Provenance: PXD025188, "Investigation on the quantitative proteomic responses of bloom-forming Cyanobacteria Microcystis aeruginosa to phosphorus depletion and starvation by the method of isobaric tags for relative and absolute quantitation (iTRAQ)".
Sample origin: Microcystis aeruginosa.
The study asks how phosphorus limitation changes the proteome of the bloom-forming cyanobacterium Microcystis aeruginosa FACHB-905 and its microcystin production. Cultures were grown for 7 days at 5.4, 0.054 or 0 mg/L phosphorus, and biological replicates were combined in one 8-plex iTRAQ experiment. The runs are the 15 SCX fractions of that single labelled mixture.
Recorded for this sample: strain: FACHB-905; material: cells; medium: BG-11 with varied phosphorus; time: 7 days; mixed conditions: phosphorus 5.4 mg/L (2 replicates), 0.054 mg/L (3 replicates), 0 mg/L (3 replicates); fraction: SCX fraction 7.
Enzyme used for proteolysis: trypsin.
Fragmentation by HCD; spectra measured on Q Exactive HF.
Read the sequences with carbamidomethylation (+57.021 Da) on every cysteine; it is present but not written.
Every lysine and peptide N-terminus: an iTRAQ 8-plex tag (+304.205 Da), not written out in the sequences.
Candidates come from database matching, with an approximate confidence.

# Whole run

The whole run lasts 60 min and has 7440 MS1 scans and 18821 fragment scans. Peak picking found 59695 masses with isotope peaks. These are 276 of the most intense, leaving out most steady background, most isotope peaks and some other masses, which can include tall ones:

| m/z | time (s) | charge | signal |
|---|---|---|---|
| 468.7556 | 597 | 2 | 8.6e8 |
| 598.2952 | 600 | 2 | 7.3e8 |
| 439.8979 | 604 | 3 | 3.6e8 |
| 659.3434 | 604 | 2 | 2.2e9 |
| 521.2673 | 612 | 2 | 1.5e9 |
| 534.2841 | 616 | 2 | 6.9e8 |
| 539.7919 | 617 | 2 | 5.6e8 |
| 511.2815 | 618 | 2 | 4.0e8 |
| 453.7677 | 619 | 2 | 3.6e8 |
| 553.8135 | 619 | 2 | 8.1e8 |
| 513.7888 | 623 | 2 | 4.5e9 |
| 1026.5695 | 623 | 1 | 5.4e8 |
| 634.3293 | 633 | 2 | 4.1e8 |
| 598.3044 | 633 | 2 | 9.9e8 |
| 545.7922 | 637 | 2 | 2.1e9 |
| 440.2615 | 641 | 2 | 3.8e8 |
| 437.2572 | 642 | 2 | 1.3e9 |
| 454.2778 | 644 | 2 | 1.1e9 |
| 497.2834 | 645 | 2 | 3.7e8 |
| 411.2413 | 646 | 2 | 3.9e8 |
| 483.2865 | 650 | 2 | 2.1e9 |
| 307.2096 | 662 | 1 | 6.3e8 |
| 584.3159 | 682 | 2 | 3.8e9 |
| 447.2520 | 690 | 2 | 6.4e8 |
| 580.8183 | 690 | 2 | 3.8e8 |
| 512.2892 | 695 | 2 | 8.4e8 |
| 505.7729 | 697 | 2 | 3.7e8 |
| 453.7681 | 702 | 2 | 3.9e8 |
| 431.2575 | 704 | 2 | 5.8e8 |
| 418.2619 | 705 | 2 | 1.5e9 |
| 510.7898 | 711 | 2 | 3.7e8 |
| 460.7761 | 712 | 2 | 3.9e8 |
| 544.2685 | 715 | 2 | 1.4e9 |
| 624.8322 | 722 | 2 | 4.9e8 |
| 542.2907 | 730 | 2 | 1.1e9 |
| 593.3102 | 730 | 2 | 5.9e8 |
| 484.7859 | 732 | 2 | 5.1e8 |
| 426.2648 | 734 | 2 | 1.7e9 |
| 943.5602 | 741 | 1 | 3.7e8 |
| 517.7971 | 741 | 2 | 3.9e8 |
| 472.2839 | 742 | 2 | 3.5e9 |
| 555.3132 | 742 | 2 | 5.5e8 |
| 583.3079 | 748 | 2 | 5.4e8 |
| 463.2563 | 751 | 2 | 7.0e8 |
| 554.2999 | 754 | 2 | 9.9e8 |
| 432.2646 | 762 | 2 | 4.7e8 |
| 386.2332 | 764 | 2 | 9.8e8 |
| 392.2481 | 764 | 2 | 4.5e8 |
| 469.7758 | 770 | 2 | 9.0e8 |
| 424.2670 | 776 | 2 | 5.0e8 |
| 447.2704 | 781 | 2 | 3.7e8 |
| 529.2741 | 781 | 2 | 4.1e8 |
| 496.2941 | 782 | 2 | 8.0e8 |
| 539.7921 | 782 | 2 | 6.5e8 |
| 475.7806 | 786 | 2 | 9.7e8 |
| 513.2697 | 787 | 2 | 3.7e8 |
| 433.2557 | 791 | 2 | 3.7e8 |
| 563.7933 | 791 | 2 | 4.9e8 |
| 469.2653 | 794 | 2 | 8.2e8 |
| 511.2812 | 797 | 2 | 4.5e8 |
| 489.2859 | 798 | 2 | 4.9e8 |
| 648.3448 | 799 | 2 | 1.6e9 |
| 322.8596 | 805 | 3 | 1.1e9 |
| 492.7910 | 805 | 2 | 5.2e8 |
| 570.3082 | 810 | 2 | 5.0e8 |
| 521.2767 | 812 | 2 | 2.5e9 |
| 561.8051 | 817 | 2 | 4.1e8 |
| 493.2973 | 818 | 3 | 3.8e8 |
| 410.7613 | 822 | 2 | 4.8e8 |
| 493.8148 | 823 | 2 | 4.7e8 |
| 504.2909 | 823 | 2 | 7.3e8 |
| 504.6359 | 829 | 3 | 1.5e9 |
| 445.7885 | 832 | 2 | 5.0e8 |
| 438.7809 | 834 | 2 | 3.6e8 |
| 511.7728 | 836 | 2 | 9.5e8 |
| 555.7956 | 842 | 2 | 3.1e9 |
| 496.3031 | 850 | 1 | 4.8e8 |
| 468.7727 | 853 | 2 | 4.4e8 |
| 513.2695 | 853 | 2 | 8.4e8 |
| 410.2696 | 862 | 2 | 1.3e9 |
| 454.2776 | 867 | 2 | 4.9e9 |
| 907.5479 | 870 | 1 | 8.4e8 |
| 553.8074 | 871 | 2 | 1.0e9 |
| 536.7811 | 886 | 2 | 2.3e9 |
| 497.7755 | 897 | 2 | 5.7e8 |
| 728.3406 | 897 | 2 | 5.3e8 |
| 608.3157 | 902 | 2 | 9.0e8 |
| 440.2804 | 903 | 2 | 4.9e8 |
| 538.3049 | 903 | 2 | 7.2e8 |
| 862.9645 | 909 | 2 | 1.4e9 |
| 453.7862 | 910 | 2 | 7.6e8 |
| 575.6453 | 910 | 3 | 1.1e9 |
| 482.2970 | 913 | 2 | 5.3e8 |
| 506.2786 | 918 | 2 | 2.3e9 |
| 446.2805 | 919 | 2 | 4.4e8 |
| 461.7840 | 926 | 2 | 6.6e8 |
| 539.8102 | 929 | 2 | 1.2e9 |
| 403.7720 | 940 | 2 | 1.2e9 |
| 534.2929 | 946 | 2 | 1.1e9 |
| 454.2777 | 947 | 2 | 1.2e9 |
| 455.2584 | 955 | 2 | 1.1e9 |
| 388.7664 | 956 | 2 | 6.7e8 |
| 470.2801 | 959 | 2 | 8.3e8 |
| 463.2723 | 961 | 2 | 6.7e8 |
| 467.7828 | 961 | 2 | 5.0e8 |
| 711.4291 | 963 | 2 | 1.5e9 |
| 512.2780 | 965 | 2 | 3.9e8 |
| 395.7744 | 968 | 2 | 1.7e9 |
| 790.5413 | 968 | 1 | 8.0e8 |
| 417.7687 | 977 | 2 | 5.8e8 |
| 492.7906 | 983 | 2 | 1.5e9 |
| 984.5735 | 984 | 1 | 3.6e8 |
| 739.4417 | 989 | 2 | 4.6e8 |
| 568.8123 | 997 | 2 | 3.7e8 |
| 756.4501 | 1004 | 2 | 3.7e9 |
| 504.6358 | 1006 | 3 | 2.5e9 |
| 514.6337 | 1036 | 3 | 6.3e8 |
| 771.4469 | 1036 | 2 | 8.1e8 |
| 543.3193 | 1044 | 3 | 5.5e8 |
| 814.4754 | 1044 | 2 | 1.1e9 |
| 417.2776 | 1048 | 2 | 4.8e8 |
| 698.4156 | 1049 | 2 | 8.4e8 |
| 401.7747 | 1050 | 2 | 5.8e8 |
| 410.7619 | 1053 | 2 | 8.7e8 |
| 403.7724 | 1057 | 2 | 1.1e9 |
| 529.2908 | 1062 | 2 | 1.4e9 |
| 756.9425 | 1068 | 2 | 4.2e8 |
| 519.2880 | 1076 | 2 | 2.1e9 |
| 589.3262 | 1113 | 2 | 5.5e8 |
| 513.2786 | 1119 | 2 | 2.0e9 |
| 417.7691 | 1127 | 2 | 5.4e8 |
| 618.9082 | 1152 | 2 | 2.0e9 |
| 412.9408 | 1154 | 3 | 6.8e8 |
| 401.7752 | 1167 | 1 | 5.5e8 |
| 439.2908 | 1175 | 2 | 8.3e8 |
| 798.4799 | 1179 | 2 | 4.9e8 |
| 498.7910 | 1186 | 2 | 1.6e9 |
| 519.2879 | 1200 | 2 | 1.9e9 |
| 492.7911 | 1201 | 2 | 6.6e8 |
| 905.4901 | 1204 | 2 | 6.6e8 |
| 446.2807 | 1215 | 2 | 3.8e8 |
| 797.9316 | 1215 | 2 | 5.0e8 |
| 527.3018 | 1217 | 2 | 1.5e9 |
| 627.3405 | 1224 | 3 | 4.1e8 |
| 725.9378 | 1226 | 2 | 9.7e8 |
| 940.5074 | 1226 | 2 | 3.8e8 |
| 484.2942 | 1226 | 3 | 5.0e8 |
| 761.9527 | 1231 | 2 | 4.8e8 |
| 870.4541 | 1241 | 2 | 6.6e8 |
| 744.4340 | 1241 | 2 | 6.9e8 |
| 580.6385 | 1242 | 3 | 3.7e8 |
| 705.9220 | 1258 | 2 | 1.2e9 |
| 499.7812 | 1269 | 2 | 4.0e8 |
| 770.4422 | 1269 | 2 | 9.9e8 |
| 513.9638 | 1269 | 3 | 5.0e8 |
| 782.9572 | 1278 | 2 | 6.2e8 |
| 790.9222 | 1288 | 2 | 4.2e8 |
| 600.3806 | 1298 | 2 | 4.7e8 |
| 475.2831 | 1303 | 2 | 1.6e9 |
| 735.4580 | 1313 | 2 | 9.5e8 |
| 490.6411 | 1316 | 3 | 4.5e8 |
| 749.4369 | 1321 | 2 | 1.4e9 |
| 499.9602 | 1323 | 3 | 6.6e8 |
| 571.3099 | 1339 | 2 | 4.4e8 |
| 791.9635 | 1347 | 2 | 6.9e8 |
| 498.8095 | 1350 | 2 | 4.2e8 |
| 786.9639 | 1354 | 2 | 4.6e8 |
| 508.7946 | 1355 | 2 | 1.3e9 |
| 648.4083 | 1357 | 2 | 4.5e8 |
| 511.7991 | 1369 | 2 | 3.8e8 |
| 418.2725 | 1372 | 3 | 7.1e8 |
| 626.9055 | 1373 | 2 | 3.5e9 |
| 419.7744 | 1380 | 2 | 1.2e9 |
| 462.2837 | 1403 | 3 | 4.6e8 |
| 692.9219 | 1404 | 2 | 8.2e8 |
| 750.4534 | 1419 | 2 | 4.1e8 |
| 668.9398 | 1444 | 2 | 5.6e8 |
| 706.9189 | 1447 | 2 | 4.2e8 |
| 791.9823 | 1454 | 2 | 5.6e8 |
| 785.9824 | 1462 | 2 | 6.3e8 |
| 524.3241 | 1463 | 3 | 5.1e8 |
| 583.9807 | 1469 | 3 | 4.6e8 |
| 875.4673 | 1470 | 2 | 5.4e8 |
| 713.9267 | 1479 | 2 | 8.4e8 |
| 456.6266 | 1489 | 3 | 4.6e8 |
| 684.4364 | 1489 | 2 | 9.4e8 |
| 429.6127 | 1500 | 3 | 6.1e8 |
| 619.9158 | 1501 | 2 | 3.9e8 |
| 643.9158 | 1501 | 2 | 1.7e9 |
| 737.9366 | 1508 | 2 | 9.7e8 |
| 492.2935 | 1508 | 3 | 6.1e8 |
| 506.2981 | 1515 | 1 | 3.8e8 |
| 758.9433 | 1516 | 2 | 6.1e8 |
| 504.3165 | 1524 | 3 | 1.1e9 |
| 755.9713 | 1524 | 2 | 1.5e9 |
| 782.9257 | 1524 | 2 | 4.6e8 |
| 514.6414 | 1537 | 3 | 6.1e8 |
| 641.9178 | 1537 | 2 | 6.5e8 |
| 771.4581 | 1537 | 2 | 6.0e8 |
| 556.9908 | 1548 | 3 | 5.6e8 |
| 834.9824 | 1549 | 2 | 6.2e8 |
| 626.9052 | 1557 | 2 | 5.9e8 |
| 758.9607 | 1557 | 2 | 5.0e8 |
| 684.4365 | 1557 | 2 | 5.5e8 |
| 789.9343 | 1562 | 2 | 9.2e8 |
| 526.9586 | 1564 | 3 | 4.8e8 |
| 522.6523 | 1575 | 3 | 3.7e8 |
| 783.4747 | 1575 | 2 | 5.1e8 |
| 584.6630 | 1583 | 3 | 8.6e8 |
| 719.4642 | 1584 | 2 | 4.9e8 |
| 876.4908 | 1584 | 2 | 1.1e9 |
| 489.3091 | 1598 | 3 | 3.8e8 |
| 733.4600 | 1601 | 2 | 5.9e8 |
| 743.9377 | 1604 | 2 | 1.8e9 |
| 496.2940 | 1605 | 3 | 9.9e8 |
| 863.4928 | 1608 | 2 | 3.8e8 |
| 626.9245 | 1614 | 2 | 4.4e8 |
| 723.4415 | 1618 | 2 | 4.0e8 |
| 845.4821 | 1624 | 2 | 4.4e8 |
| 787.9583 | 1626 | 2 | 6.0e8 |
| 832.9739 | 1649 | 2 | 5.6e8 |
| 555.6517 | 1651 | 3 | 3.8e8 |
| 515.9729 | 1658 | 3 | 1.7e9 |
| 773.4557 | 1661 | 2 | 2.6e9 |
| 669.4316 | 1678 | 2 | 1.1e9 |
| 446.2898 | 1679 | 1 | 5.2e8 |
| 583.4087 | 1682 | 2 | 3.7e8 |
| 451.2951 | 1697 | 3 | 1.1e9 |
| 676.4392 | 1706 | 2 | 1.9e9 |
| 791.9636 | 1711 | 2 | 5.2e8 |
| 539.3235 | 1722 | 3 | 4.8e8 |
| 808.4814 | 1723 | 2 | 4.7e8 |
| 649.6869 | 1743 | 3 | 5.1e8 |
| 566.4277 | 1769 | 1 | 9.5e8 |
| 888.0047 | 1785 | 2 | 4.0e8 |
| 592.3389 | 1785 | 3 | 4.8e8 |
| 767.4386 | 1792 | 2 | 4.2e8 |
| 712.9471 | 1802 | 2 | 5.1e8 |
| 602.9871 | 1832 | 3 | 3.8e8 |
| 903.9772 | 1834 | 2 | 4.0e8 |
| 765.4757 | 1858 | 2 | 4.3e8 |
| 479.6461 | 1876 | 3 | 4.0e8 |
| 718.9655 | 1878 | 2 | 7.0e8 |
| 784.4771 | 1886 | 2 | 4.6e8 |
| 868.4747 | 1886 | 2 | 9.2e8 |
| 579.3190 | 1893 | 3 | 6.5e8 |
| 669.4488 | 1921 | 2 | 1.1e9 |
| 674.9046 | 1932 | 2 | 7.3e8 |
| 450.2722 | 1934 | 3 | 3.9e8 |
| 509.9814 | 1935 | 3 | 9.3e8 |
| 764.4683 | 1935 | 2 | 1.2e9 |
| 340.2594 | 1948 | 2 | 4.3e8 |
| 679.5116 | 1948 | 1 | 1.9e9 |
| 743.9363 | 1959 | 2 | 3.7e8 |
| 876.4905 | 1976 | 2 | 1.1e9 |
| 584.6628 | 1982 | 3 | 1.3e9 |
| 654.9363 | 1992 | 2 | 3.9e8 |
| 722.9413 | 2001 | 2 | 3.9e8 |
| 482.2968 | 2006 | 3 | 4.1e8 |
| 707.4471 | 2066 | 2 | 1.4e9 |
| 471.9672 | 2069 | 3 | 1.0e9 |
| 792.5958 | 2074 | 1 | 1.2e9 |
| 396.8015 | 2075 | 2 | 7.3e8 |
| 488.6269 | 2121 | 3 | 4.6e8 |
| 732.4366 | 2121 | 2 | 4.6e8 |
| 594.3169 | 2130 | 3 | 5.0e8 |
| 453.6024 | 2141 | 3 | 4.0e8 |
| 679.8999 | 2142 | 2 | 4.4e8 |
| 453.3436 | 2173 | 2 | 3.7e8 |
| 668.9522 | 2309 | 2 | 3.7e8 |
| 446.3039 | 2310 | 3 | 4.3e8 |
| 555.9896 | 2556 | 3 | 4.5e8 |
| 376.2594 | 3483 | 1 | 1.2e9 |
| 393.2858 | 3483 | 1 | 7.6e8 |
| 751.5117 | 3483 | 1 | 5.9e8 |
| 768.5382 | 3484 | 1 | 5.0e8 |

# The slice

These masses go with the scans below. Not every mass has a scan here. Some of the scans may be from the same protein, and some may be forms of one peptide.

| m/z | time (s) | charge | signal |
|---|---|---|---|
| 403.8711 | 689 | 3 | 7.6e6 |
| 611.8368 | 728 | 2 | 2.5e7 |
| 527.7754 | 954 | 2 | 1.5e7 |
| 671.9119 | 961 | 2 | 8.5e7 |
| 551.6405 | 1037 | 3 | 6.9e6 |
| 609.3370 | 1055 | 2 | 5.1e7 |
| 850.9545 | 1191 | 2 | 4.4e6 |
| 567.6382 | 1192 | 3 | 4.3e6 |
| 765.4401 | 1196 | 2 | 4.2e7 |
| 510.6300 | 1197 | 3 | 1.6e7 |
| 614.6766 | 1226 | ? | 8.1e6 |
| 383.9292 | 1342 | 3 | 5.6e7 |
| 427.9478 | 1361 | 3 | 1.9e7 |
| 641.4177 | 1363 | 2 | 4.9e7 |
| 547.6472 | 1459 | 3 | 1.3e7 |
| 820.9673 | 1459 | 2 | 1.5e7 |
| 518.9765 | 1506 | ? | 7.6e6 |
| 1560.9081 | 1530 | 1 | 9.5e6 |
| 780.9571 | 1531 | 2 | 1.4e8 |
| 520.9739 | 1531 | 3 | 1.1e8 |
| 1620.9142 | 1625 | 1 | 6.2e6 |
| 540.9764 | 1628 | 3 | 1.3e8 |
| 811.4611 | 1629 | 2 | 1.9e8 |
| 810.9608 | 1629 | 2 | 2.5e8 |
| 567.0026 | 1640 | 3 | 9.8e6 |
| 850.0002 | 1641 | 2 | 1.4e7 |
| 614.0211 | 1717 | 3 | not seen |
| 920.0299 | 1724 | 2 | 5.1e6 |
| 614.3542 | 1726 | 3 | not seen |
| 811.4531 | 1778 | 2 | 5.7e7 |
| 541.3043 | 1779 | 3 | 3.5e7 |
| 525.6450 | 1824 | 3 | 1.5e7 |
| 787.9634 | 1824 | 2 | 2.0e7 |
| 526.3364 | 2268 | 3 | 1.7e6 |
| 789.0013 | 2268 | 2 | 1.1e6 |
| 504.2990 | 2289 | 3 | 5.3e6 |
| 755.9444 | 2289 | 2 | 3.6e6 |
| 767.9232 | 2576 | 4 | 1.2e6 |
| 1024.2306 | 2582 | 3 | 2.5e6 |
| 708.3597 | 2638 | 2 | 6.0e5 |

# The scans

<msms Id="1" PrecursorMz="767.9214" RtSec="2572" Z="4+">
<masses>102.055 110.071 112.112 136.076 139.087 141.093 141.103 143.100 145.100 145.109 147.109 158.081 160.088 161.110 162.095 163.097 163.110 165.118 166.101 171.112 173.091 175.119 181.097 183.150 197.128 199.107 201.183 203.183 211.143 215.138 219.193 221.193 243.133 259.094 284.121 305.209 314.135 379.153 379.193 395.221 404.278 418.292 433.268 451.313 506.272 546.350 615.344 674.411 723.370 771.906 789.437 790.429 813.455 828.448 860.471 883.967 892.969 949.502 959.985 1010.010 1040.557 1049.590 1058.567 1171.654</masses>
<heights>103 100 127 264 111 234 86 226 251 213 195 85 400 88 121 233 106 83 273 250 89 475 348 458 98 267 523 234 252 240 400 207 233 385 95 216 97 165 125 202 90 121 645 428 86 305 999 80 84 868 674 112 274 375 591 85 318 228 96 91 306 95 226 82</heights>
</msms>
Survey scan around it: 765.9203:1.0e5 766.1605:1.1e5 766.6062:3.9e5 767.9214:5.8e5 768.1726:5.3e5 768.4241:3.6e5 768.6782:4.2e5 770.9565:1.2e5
ID: QLQDAPTILELPTDYPRPPIPSFR - confident
Peak identities: 102.055 imm(E) | 136.076 imm(Y) | 171.112 internal PT-CO | 175.119 y1 | 181.097 internal PT-H2O | 183.150 internal LP-CO | 197.128 internal TI-H2O | 199.107 internal PT | 211.143 internal LP | 215.138 internal TI | 243.133 internal LE | 284.121 internal DAP | 305.209 tag ion | 314.135 internal PTD | 433.268 b1 | 506.272 y4 | 546.350 b2 | 615.344 y10^2 | 674.411 b3 | 723.370 y12^2 | 771.906 y13^2 | 789.437 b4 | 813.455 y7 | 828.448 y14^2 | 860.471 b5 | 883.967 y15-H2O^2 | 892.969 y15^2 | 949.502 y16^2 | 1040.557 b7-H2O | 1049.590 y9-NH3 | 1058.567 b7 | 1171.654 b8

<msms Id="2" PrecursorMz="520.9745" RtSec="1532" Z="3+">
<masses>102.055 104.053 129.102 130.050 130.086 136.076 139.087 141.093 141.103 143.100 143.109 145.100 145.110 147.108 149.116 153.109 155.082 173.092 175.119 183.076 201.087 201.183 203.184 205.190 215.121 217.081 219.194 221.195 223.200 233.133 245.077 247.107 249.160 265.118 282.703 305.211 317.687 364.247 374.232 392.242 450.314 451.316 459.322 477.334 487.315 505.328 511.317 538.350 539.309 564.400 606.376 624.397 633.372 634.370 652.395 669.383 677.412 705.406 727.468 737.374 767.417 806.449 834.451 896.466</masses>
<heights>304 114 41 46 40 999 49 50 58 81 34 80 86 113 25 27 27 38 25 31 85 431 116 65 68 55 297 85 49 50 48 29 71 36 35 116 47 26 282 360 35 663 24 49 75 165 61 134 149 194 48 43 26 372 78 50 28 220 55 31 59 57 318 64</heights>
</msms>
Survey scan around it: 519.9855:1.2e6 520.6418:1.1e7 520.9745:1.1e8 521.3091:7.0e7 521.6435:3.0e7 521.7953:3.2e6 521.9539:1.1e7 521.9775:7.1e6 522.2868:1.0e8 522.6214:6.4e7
ID: SIEAEYLK - confident
Peak identities: 102.055 imm(E) | 136.076 imm(Y) | 173.092 internal EA-CO | 183.076 internal EA-H2O | 201.087 internal EA | 282.703 y2^2 | 305.211 tag ion | 364.247 a1 | 392.242 b1 | 451.316 y1 | 477.334 a2 | 487.315 b2-H2O | 505.328 b2 | 564.400 y2 | 606.376 a3 | 634.370 b3 | 677.412 a4 | 705.406 b4 | 727.468 y3 | 806.449 a5 | 834.451 b5

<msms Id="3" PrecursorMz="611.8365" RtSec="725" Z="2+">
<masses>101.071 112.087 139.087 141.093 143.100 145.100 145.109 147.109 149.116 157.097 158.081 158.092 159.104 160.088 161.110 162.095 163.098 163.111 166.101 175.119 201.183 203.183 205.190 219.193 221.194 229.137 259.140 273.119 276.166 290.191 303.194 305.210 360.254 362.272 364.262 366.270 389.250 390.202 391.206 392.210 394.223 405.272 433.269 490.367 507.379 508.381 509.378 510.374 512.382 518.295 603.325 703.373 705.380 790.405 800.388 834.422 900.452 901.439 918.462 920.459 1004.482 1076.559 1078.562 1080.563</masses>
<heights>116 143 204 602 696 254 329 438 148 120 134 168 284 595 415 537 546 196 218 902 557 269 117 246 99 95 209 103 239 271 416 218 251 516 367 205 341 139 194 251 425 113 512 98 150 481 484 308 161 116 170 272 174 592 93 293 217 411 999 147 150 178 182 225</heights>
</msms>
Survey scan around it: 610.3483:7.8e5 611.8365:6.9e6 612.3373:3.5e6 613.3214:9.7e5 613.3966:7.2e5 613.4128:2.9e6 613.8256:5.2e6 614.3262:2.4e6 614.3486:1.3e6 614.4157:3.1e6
ID: QSGQEITR - confident
Peak identities: 101.071 imm(Q) | 112.087 imm(R-NH3) | 158.092 y1-NH3 | 175.119 y1 | 259.140 y2-NH3 | 273.119 internal SGQ | 276.166 y2 | 305.210 tag ion | 389.250 y3 | 405.272 a1 | 433.269 b1 | 518.295 y4 | 603.325 precursor-NH3^2 | 703.373 y6 | 705.380 b4 | 790.405 y7 | 834.422 b5

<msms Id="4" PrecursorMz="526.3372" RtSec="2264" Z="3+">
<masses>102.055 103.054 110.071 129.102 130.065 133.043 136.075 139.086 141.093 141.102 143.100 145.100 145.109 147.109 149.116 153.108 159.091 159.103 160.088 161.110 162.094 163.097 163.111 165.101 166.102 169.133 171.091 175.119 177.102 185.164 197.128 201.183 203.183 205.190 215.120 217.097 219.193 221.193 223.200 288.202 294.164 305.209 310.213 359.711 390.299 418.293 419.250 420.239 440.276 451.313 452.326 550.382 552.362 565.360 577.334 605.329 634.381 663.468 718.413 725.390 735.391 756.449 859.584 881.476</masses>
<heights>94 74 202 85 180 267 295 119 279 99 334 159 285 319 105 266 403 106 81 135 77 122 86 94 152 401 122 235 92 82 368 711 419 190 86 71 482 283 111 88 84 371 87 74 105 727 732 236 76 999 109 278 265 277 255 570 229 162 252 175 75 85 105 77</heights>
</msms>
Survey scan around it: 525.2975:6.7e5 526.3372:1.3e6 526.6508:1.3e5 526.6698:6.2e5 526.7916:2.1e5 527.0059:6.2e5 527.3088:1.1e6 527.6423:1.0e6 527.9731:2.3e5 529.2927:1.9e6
ID: NWLPVIVK - confident
Peak identities: 159.091 imm(W) | 305.209 tag ion | 419.250 b1 | 451.313 y1 | 550.382 y2 | 577.334 a2 | 605.329 b2 | 663.468 y3 | 718.413 b3 | 859.584 y5

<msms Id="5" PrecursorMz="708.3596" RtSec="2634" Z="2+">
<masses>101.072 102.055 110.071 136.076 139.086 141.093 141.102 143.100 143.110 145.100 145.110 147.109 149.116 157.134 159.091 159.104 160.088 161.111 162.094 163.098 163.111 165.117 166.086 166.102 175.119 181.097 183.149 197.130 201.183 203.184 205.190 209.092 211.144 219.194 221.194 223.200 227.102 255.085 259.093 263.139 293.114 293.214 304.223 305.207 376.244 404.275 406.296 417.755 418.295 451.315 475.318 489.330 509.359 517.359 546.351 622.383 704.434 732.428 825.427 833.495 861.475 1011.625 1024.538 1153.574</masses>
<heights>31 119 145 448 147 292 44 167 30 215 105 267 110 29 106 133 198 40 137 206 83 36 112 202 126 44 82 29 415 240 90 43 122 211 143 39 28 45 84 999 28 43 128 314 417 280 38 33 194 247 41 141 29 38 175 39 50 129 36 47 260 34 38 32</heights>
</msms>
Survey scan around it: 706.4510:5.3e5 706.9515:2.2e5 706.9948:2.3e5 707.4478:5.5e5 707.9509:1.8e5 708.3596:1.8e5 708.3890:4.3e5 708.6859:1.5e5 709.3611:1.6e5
ID: ALGWEYEPF - confident
Peak identities: 102.055 imm(E) | 136.076 imm(Y) | 159.091 imm(W) | 166.086 y1 | 263.139 y2 | 376.244 b1 | 489.330 b2 | 546.351 b3 | 704.434 a4 | 732.428 b4 | 861.475 b5 | 1024.538 b6 | 1153.574 b7

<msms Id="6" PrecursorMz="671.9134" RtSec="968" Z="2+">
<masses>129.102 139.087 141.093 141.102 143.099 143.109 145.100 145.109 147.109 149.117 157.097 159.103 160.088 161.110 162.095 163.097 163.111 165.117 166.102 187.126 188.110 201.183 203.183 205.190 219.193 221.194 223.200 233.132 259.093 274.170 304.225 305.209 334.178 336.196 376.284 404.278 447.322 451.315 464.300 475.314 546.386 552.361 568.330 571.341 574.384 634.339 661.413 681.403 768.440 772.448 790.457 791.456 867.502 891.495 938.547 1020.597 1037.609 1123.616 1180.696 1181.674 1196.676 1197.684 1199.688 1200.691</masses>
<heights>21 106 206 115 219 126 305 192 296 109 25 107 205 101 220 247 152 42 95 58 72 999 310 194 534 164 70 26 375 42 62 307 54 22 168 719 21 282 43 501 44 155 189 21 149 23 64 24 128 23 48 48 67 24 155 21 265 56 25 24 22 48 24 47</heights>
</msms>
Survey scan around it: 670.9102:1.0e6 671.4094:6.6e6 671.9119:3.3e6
ID: VAVSETK at M+1 - confident
Peak identities: 305.209 tag ion | 376.284 a1 | 404.278 b1 | 447.322 a2 | 451.315 y1 | 475.314 b2 | 546.386 a3 | 552.361 y2 | 574.384 b3 | 661.413 b4 | 681.403 y3 | 768.440 y4 | 772.448 b5-H2O | 790.457 b5 | 791.456 b5 isotope | 867.502 y5 | 891.495 b6 | 938.547 y6

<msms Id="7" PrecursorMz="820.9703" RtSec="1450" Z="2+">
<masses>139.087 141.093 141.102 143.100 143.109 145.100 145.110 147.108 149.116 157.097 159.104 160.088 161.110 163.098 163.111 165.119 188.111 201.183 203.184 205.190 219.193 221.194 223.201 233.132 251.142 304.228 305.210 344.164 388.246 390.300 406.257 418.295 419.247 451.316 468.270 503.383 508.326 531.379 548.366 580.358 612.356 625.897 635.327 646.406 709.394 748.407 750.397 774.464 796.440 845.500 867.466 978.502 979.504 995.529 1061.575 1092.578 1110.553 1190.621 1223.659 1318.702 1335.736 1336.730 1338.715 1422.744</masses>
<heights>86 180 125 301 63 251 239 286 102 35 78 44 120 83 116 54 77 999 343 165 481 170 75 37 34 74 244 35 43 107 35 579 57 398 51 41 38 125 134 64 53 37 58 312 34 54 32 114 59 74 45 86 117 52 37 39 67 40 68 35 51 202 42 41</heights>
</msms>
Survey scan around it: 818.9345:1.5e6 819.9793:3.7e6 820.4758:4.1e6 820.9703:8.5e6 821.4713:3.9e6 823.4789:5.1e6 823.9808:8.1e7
ID: LLDQASEEK - confident
Peak identities: 305.210 tag ion | 390.300 a1 | 418.295 b1 | 451.316 y1 | 503.383 a2 | 531.379 b2 | 580.358 y2 | 646.406 b3 | 709.394 y3 | 774.464 b4 | 796.440 y4 | 845.500 b5 | 867.466 y5 | 978.502 y6-NH3 | 995.529 y6 | 1061.575 b7 | 1110.553 y7 | 1190.621 b8

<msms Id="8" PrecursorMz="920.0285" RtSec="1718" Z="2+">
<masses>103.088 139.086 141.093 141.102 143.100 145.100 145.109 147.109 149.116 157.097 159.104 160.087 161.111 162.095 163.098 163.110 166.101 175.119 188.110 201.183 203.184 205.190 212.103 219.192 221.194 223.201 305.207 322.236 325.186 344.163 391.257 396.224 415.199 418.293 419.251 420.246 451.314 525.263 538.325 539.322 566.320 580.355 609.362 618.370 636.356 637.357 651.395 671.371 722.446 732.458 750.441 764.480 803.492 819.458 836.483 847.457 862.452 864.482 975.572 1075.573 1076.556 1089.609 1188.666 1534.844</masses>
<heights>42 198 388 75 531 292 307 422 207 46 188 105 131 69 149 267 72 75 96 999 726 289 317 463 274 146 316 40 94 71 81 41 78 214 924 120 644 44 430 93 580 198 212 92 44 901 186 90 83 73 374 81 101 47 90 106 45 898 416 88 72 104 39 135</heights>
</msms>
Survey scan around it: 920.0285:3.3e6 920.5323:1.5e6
ID: NFALNPNLAEK - confident
Peak identities: 212.103 internal NP | 325.186 internal LNP | 391.257 a1 | 396.224 internal ALNP | 419.251 b1 | 451.314 y1 | 525.263 internal PNLAE | 538.325 a2 | 566.320 b2 | 580.355 y2 | 609.362 a3 | 637.357 b3 | 651.395 y3 | 722.446 a4 | 750.441 b4 | 764.480 y4 | 836.483 a5 | 847.457 b5-NH3 | 864.482 b5 | 975.572 y6 | 1075.573 b7 | 1089.609 y7 | 1188.666 b8

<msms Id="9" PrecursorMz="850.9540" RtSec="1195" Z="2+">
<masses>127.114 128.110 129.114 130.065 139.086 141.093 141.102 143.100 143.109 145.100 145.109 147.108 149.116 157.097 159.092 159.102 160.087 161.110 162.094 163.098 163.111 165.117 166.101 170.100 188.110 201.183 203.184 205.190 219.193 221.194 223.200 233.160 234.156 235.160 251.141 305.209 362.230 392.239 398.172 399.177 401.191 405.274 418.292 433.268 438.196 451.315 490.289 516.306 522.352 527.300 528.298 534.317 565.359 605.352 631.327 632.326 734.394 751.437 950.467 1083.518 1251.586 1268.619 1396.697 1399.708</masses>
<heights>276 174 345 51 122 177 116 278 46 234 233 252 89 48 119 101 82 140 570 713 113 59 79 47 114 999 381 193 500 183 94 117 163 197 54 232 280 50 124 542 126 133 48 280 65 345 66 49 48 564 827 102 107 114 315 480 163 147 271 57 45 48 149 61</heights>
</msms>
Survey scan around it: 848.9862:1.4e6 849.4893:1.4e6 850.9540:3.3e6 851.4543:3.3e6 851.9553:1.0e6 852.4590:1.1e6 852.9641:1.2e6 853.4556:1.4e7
ID: GATAETDWNK - confident
Peak identities: 159.092 imm(W) | 305.209 tag ion | 362.230 b1 | 405.274 a2 | 433.268 b2 | 451.315 y1 | 516.306 b3-H2O | 534.317 b3 | 565.359 y2 | 605.352 b4 | 734.394 b5 | 751.437 y3 | 950.467 b7

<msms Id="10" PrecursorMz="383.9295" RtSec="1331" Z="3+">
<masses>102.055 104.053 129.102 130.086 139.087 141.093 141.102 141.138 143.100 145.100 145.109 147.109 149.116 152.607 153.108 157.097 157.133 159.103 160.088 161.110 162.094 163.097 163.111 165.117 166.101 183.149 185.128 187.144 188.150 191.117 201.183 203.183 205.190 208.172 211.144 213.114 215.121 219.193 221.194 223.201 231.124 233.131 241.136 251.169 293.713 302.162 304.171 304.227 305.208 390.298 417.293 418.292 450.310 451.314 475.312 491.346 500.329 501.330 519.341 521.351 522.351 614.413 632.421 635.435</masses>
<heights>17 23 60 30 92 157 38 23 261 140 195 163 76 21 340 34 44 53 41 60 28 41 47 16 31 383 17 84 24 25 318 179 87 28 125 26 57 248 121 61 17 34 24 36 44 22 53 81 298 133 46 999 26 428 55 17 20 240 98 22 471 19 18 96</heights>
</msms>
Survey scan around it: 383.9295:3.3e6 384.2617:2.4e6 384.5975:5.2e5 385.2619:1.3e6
ID: ITIIRAR at M+3 - leaning
Peak identities: 390.298 a1 | 418.292 b1 | 451.314 b5^2 | 491.346 a2 | 501.330 b2-H2O | 519.341 b2 | 614.413 b3-H2O | 632.421 b3

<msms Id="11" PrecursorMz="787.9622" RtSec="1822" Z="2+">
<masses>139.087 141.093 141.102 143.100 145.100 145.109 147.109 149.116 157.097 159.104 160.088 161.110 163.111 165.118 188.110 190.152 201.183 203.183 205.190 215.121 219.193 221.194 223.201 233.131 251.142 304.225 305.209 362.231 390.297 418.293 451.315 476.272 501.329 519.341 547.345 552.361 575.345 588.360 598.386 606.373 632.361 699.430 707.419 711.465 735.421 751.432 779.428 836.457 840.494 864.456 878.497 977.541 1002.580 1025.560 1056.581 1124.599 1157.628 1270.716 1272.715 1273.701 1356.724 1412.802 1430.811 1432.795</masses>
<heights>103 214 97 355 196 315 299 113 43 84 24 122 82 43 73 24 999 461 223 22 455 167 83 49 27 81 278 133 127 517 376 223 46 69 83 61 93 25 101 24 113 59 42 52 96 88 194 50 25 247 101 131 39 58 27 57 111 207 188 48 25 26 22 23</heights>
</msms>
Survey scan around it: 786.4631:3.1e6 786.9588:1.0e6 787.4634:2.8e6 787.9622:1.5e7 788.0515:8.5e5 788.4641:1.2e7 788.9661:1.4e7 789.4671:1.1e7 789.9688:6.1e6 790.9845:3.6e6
ID: ITSEELFK - confident
Peak identities: 305.209 tag ion | 390.297 a1 | 418.293 b1 | 451.315 y1 | 476.272 y5-H2O^2 | 501.329 b2-H2O | 519.341 b2 | 588.360 b3-H2O | 598.386 y2 | 606.373 b3 | 707.419 a4 | 711.465 y3 | 735.421 b4 | 836.457 a5 | 864.456 b5 | 977.541 b6 | 1056.581 y6 | 1124.599 b7 | 1157.628 y7

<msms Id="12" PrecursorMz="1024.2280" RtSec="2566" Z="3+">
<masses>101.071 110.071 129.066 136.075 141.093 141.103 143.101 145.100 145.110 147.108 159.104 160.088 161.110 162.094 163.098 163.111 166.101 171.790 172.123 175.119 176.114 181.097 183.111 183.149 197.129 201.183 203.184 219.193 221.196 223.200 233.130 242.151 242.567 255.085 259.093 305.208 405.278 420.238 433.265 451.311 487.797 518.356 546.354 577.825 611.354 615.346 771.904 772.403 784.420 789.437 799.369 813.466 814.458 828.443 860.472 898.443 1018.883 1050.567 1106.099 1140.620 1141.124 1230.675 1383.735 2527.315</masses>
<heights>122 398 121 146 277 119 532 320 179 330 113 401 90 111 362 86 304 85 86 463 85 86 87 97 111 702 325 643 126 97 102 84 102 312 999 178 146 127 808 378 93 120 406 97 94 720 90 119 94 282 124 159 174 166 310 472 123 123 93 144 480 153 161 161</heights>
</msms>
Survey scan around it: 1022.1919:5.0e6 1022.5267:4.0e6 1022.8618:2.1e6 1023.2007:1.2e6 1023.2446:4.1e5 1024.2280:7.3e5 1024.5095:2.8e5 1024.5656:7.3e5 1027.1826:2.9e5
ID: QLQDAPTILELPTDYPRPPIPSFR at M+2 - fairly confident
Peak identities: 101.071 imm(Q) | 136.075 imm(Y) | 175.119 y1 | 405.278 a1 | 433.265 b1 | 518.356 a2 | 546.354 b2 | 615.346 y10^2 | 771.904 y13^2 | 772.403 b4-NH3 | 789.437 b4 | 813.466 y7 | 828.443 y14^2 | 860.472 b5 | 1140.620 y20^2 | 1141.124 y20^2 isotope

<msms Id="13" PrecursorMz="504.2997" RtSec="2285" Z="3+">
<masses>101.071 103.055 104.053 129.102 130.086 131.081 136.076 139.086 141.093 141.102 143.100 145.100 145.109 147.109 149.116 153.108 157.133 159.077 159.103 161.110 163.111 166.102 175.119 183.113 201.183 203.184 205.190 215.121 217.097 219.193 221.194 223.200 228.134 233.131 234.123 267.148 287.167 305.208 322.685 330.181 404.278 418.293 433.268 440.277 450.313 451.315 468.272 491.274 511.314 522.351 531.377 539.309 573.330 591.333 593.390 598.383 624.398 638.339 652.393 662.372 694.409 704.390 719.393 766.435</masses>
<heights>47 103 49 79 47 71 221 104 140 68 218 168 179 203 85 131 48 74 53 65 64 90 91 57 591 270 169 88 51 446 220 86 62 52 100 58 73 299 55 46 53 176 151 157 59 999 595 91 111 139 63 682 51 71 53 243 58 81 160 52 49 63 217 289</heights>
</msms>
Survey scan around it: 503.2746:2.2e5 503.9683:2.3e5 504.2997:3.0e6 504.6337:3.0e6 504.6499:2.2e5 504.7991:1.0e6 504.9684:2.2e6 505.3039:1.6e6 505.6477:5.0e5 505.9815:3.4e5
ID: YALNFFK - confident
Peak identities: 136.076 imm(Y) | 287.167 y4^3 | 305.208 tag ion | 440.277 a1 | 451.315 y1 | 468.272 b1 | 511.314 a2 | 539.309 b2 | 598.383 y2 | 624.398 a3 | 652.393 b3 | 766.435 b4

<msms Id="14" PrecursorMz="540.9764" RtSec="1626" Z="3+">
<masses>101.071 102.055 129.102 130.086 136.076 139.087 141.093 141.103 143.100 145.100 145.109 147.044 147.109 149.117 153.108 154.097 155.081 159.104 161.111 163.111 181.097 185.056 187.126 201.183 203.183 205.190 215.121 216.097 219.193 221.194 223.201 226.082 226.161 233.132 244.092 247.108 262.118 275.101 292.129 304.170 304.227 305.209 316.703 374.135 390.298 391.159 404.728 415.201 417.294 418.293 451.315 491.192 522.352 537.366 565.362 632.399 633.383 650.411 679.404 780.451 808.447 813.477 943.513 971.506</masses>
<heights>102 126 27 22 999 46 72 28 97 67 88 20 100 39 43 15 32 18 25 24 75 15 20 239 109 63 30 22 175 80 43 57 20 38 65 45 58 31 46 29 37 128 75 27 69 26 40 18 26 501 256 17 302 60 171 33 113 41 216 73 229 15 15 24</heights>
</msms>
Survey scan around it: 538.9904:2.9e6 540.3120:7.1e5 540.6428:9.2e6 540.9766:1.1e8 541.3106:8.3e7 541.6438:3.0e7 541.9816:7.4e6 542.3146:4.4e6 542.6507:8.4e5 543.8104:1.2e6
ID: LFNEYQAK - confident
Peak identities: 101.071 imm(Q) | 102.055 imm(E) | 136.076 imm(Y) | 216.097 internal NE-CO | 226.082 internal NE-H2O | 226.161 y1^2 | 244.092 internal NE | 262.118 internal FN | 292.129 internal YQ | 305.209 tag ion | 390.298 a1 | 391.159 internal FNE | 418.293 b1 | 451.315 y1 | 522.352 y2 | 537.366 a2 | 565.362 b2 | 632.399 y3-H2O | 633.383 y3-NH3 | 650.411 y3 | 679.404 b3 | 780.451 a4 | 808.447 b4 | 813.477 y4 | 943.513 a5 | 971.506 b5

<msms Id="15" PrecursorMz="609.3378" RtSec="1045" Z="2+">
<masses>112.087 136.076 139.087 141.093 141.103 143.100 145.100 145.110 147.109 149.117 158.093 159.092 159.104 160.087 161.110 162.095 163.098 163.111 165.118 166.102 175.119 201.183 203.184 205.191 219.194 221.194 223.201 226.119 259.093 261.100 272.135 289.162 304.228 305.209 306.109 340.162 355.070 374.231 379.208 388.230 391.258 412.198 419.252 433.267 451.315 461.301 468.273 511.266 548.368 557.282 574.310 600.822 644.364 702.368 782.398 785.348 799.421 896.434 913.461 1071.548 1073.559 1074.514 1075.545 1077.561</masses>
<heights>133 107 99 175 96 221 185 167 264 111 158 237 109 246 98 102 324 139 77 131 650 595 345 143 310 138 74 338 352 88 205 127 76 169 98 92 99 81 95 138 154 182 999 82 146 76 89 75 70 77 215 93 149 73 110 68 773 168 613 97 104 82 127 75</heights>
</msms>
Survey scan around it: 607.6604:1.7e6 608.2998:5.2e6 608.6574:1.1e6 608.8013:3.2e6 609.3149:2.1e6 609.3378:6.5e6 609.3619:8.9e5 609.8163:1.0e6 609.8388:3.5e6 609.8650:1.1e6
ID: NPQWVNR - fairly confident
Peak identities: 112.087 imm(R-NH3) | 158.093 y1-NH3 | 159.092 imm(W) | 175.119 y1 | 272.135 y2-NH3 | 289.162 y2 | 388.230 y3 | 391.258 a1 | 412.198 internal PQW | 419.252 b1 | 511.266 internal PQWV | 557.282 y4-NH3 | 574.310 y4 | 600.822 precursor-NH3^2 | 644.364 b3 | 702.368 y5 | 782.398 y6-NH3 | 799.421 y6

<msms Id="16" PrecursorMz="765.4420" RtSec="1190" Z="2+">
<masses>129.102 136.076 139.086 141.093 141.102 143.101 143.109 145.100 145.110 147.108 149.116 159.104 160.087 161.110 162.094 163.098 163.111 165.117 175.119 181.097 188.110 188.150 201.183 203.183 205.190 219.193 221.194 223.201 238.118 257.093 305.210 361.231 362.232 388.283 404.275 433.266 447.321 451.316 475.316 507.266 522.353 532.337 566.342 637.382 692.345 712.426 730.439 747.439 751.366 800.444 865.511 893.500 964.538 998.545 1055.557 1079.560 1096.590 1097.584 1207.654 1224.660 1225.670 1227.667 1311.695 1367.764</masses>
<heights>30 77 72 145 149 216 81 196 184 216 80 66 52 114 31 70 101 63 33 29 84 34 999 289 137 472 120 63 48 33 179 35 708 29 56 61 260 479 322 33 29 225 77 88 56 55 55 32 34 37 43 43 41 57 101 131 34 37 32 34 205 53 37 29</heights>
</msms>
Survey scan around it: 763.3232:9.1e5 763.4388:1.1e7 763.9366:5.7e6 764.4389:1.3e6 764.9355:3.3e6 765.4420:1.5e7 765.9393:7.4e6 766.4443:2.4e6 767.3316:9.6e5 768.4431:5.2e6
ID: GIGPTYADK - confident
Peak identities: 136.076 imm(Y) | 305.210 tag ion | 362.232 b1 | 447.321 a2 | 451.316 y1 | 475.316 b2 | 532.337 b3 | 566.342 y2 | 637.382 y3 | 712.426 b5-H2O | 730.439 b5 | 800.444 y4 | 893.500 b6 | 964.538 b7 | 998.545 y6 | 1055.557 y7 | 1079.560 b8

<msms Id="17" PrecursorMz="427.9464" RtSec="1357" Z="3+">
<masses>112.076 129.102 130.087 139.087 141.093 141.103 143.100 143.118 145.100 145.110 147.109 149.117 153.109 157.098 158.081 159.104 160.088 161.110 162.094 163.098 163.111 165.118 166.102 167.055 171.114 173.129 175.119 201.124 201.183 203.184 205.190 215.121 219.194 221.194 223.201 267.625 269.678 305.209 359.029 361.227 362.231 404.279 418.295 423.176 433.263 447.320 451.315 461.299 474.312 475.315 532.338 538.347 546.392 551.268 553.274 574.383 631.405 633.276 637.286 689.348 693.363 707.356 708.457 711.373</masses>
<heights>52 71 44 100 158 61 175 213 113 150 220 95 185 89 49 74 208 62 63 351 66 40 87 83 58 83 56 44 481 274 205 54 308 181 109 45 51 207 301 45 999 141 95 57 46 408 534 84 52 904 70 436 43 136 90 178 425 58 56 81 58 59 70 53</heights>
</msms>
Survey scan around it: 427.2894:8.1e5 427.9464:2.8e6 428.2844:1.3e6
ID: GIVGLSK - fairly confident
Peak identities: 269.678 y2^2 | 305.209 tag ion | 362.231 b1 | 447.320 a2 | 451.315 y1 | 475.315 b2 | 538.347 y2 | 546.392 a3 | 574.383 b3 | 631.405 b4 | 708.457 y4

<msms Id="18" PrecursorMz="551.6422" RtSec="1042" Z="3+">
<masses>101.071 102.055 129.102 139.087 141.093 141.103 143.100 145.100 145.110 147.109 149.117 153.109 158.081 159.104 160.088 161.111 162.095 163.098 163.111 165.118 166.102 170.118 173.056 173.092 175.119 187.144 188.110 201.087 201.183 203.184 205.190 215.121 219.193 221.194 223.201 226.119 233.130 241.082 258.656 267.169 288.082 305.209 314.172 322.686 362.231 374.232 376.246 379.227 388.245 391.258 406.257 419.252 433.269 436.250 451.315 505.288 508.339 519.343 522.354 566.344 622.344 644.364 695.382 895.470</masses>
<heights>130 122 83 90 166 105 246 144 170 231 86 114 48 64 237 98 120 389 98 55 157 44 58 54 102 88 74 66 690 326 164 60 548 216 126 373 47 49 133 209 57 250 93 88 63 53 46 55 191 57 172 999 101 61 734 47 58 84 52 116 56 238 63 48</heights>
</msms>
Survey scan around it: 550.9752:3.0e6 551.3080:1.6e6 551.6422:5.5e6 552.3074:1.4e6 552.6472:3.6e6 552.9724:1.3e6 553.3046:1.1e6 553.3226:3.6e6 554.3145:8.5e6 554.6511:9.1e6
ID: NPQLAEEDK at M+1 - confident
Peak identities: 101.071 imm(Q) | 102.055 imm(E) | 305.209 tag ion | 314.172 internal LAE | 391.258 a1 | 419.252 b1 | 451.315 y1 | 566.344 y2 | 644.364 b3 | 695.382 y3 | 895.470 y5

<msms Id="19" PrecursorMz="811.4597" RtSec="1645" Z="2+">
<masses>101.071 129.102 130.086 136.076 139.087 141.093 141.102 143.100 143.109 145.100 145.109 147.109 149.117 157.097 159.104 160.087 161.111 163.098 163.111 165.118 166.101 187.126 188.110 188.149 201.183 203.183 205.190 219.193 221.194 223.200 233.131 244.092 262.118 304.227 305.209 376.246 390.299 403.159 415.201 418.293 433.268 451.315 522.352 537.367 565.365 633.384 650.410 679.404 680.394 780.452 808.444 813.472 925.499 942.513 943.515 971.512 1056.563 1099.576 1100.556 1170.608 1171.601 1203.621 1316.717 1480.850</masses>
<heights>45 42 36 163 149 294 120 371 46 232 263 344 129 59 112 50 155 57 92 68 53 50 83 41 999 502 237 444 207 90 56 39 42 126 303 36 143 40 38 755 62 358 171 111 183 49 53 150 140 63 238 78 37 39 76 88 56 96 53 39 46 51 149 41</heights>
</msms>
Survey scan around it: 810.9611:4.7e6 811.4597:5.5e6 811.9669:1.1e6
ID: LFNEYQAK at M+1 - confident
Peak identities: 101.071 imm(Q) | 136.076 imm(Y) | 305.209 tag ion | 390.299 a1 | 418.293 b1 | 451.315 y1 | 522.352 y2 | 537.367 a2 | 565.365 b2 | 633.384 y3-NH3 | 650.410 y3 | 679.404 b3 | 780.452 a4 | 808.444 b4 | 813.472 y4 | 942.513 y5 | 943.515 a5 | 971.512 b5 | 1056.563 y6 | 1099.576 b6 | 1170.608 b7 | 1171.601 b7 isotope | 1203.621 y7

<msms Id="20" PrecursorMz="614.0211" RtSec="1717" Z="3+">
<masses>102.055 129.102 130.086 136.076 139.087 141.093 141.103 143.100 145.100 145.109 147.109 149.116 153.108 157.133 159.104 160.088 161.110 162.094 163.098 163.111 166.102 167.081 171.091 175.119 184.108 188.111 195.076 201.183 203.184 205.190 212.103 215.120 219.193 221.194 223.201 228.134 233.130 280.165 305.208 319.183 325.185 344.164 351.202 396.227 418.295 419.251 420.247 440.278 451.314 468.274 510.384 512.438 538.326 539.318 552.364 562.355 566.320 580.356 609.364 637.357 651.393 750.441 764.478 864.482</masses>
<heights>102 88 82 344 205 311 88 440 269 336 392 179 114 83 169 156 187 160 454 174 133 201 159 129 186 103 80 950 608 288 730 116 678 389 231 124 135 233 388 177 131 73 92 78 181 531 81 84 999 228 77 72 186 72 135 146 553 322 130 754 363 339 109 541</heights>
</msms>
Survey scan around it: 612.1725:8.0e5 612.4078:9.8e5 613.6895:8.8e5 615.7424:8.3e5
ID: NFALNPNLAEK at M+1 - fairly confident or NFALNPN[Deamidated]LAEK - doubtful
Peak identities for the first candidate: 102.055 imm(E) | 305.208 tag ion | 325.185 internal LNP | 419.251 b1 | 451.314 y1 | 538.326 a2 | 566.320 b2 | 580.356 y2 | 609.364 a3 | 637.357 b3 | 651.393 y3 | 750.441 b4 | 764.478 y4 | 864.482 b5

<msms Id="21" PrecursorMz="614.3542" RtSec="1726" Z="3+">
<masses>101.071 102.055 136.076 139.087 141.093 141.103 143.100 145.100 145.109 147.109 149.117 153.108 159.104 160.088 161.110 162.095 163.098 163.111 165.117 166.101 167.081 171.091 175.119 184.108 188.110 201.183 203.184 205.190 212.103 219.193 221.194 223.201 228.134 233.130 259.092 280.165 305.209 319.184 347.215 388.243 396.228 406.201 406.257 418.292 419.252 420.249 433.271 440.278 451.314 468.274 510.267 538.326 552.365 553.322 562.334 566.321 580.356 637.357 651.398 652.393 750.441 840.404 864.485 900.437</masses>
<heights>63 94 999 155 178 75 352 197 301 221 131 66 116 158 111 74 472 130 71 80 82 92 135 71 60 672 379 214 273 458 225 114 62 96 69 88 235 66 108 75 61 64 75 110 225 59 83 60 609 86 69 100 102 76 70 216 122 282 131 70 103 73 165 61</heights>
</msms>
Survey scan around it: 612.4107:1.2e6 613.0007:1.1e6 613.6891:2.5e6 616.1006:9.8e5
ID: NFALNPNLAEK at M+2 - tentative or NFALNPN[Deamidated]LAEK at M+1 - doubtful
Peak identities for the first candidate: 102.055 imm(E) | 305.209 tag ion | 419.252 b1 | 451.314 y1 | 538.326 a2 | 566.321 b2 | 580.356 y2 | 637.357 b3 | 651.398 y3 | 750.441 b4 | 864.485 b5

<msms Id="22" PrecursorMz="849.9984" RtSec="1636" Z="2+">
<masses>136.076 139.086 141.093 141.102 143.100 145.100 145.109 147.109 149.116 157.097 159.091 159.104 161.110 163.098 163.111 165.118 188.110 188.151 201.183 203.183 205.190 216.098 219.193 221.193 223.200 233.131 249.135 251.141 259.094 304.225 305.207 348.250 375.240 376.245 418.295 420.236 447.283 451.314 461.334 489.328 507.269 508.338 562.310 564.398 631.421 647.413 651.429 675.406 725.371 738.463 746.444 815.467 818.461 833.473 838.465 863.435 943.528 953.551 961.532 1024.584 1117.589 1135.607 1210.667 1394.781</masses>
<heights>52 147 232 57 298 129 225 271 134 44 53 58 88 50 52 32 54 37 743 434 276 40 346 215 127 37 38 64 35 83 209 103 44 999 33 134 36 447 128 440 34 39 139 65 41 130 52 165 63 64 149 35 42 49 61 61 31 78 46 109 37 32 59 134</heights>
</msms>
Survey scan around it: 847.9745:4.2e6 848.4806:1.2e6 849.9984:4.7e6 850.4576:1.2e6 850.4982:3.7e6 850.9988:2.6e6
ID: ALWASQSSIK - confident
Peak identities: 159.091 imm(W) | 305.207 tag ion | 348.250 a1 | 376.245 b1 | 451.314 y1 | 461.334 a2 | 489.328 b2 | 564.398 y2 | 647.413 a3 | 651.429 y3 | 675.406 b3 | 738.463 y4 | 746.444 b4 | 815.467 b5-H2O | 833.473 b5 | 943.528 b6-H2O | 953.551 y6 | 961.532 b6 | 1024.584 y7 | 1117.589 b8-H2O | 1135.607 b8 | 1210.667 y8

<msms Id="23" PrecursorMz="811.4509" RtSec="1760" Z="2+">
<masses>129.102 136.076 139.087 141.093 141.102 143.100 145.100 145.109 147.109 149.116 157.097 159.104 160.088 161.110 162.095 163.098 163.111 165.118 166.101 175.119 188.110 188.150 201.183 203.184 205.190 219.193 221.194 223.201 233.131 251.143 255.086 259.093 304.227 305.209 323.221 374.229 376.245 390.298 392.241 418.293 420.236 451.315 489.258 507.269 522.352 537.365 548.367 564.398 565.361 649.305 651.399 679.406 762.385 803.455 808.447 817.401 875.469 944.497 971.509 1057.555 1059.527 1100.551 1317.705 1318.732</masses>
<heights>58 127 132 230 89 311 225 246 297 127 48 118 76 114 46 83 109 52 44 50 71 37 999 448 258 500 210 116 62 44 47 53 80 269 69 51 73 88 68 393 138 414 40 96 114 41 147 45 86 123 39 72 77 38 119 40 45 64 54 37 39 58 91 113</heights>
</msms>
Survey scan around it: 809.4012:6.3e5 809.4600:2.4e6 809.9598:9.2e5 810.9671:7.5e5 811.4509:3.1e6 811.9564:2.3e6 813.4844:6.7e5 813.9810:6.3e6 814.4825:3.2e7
Compared with scan 14, the neutral mass is about 0.98 Da heavier. Shared peaks include that scan's b1, b2, b3, b4, b5, y1 and y2. Shifted by that mass: that scan's y3 to 651.399.
ID: LFNEYQ[Deamidated]AK - confident
Peak identities: 136.076 imm(Y) | 305.209 tag ion | 390.298 a1 | 418.293 b1 | 451.315 y1 | 522.352 y2 | 537.365 a2 | 565.361 b2 | 651.399 y3 | 679.406 b3 | 808.447 b4 | 971.509 b5 | 1057.555 y6 | 1100.551 b6

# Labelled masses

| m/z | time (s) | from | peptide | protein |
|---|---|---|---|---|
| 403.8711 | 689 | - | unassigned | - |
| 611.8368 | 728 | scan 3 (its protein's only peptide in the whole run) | QSGQEITR | Transglutaminase-like domain-containing protein (B0JP49) (rests on one peptide) |
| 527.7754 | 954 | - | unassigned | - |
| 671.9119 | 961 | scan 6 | VAVSETK at M+1 | Transketolase (B0JUD1) |
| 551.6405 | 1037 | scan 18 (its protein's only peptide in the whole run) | NPQLAEEDK at M+1 | kaiB (rests on one peptide) |
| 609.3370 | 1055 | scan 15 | NPQWVNR | Transketolase (B0JUD1) |
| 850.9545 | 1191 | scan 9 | GATAETDWNK | Transketolase (B0JUD1) |
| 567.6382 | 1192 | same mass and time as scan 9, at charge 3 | GATAETDWNK | Transketolase (B0JUD1) |
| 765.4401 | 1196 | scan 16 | GIGPTYADK | purA |
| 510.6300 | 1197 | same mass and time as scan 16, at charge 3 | GIGPTYADK | purA |
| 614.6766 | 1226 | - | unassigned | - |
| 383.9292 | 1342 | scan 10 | ITIIRAR at M+3 (uncertain) | mcnE, if the peptide is right |
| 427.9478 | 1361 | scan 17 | GIVGLSK | Rho termination factor-like N-terminal domain-containing protein (B0JSF5) |
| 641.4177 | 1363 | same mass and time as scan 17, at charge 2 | GIVGLSK | Rho termination factor-like N-terminal domain-containing protein (B0JSF5) |
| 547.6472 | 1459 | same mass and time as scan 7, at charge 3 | LLDQASEEK | purA |
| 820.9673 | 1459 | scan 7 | LLDQASEEK | purA |
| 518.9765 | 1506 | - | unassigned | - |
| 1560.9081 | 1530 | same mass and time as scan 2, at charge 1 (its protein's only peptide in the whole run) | SIEAEYLK | rplS (rests on one peptide) |
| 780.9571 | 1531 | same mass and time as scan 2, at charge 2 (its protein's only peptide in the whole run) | SIEAEYLK | rplS (rests on one peptide) |
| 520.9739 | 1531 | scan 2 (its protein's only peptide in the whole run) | SIEAEYLK | rplS (rests on one peptide) |
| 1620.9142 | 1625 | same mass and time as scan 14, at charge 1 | LFNEYQAK | Transketolase (B0JUD1) |
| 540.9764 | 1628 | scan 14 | LFNEYQAK | Transketolase (B0JUD1) |
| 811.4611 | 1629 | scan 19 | LFNEYQAK at M+1 | Transketolase (B0JUD1) |
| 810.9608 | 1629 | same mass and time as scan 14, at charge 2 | LFNEYQAK | Transketolase (B0JUD1) |
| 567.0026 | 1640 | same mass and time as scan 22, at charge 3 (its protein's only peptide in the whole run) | ALWASQSSIK | Site-specific recombinase like (B0JIV1) (rests on one peptide) |
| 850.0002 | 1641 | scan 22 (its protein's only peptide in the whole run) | ALWASQSSIK | Site-specific recombinase like (B0JIV1) (rests on one peptide) |
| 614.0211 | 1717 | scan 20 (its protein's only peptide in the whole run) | NFALNPNLAEK at M+1 | FkbM family methyltransferase (B0JL66) (rests on one peptide) |
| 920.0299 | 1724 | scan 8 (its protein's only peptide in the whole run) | NFALNPNLAEK | FkbM family methyltransferase (B0JL66) (rests on one peptide) |
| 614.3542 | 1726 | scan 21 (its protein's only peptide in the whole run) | NFALNPNLAEK at M+2 (uncertain) | FkbM family methyltransferase (B0JL66) (rests on one peptide) |
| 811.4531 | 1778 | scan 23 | LFNEYQ[Deamidated]AK | Transketolase (B0JUD1) |
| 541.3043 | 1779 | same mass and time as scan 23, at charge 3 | LFNEYQ[Deamidated]AK | Transketolase (B0JUD1) |
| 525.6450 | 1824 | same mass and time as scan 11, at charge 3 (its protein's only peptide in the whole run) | ITSEELFK | Putative peroxiredoxin (B0JLA1) (rests on one peptide) |
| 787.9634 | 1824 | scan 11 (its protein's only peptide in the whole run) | ITSEELFK | Putative peroxiredoxin (B0JLA1) (rests on one peptide) |
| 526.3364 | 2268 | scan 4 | NWLPVIVK | Rho termination factor-like N-terminal domain-containing protein (B0JSF5) |
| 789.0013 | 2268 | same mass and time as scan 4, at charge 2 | NWLPVIVK | Rho termination factor-like N-terminal domain-containing protein (B0JSF5) |
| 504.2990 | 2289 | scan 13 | YALNFFK | mcnE |
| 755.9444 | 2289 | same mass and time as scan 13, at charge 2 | YALNFFK | mcnE |
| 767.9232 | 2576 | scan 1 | QLQDAPTILELPTDYPRPPIPSFR | mcnE |
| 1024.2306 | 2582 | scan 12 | QLQDAPTILELPTDYPRPPIPSFR at M+2 | mcnE |
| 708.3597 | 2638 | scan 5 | ALGWEYEPF | Transketolase (B0JUD1) |

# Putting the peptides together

- Scans 1, 12 and 13: 2 peptides of McnE protein (mcnE, B0JJW8). These scans cover residues 271-294 and 1303-1309 of its 1418 residues. Scan 10 may belong here too.
- Scans 4 and 17: 2 peptides of Rho termination factor-like N-terminal domain-containing protein (MAE_42910, B0JSF5). These scans cover residues 44-51 and 211-217 of its 229 residues.
- Scans 5, 6, 9, 14, 15, 19 and 23: 5 peptides of Transketolase (MAE_14970, B0JUD1). These scans cover residues 56-62, 283-291, 308-325 and 511-517 of its 668 residues.
- Scans 7 and 16: 2 peptides of Adenylosuccinate synthetase (purA, B0JXF6). These scans cover residues 111-119 and 131-139 of its 447 residues.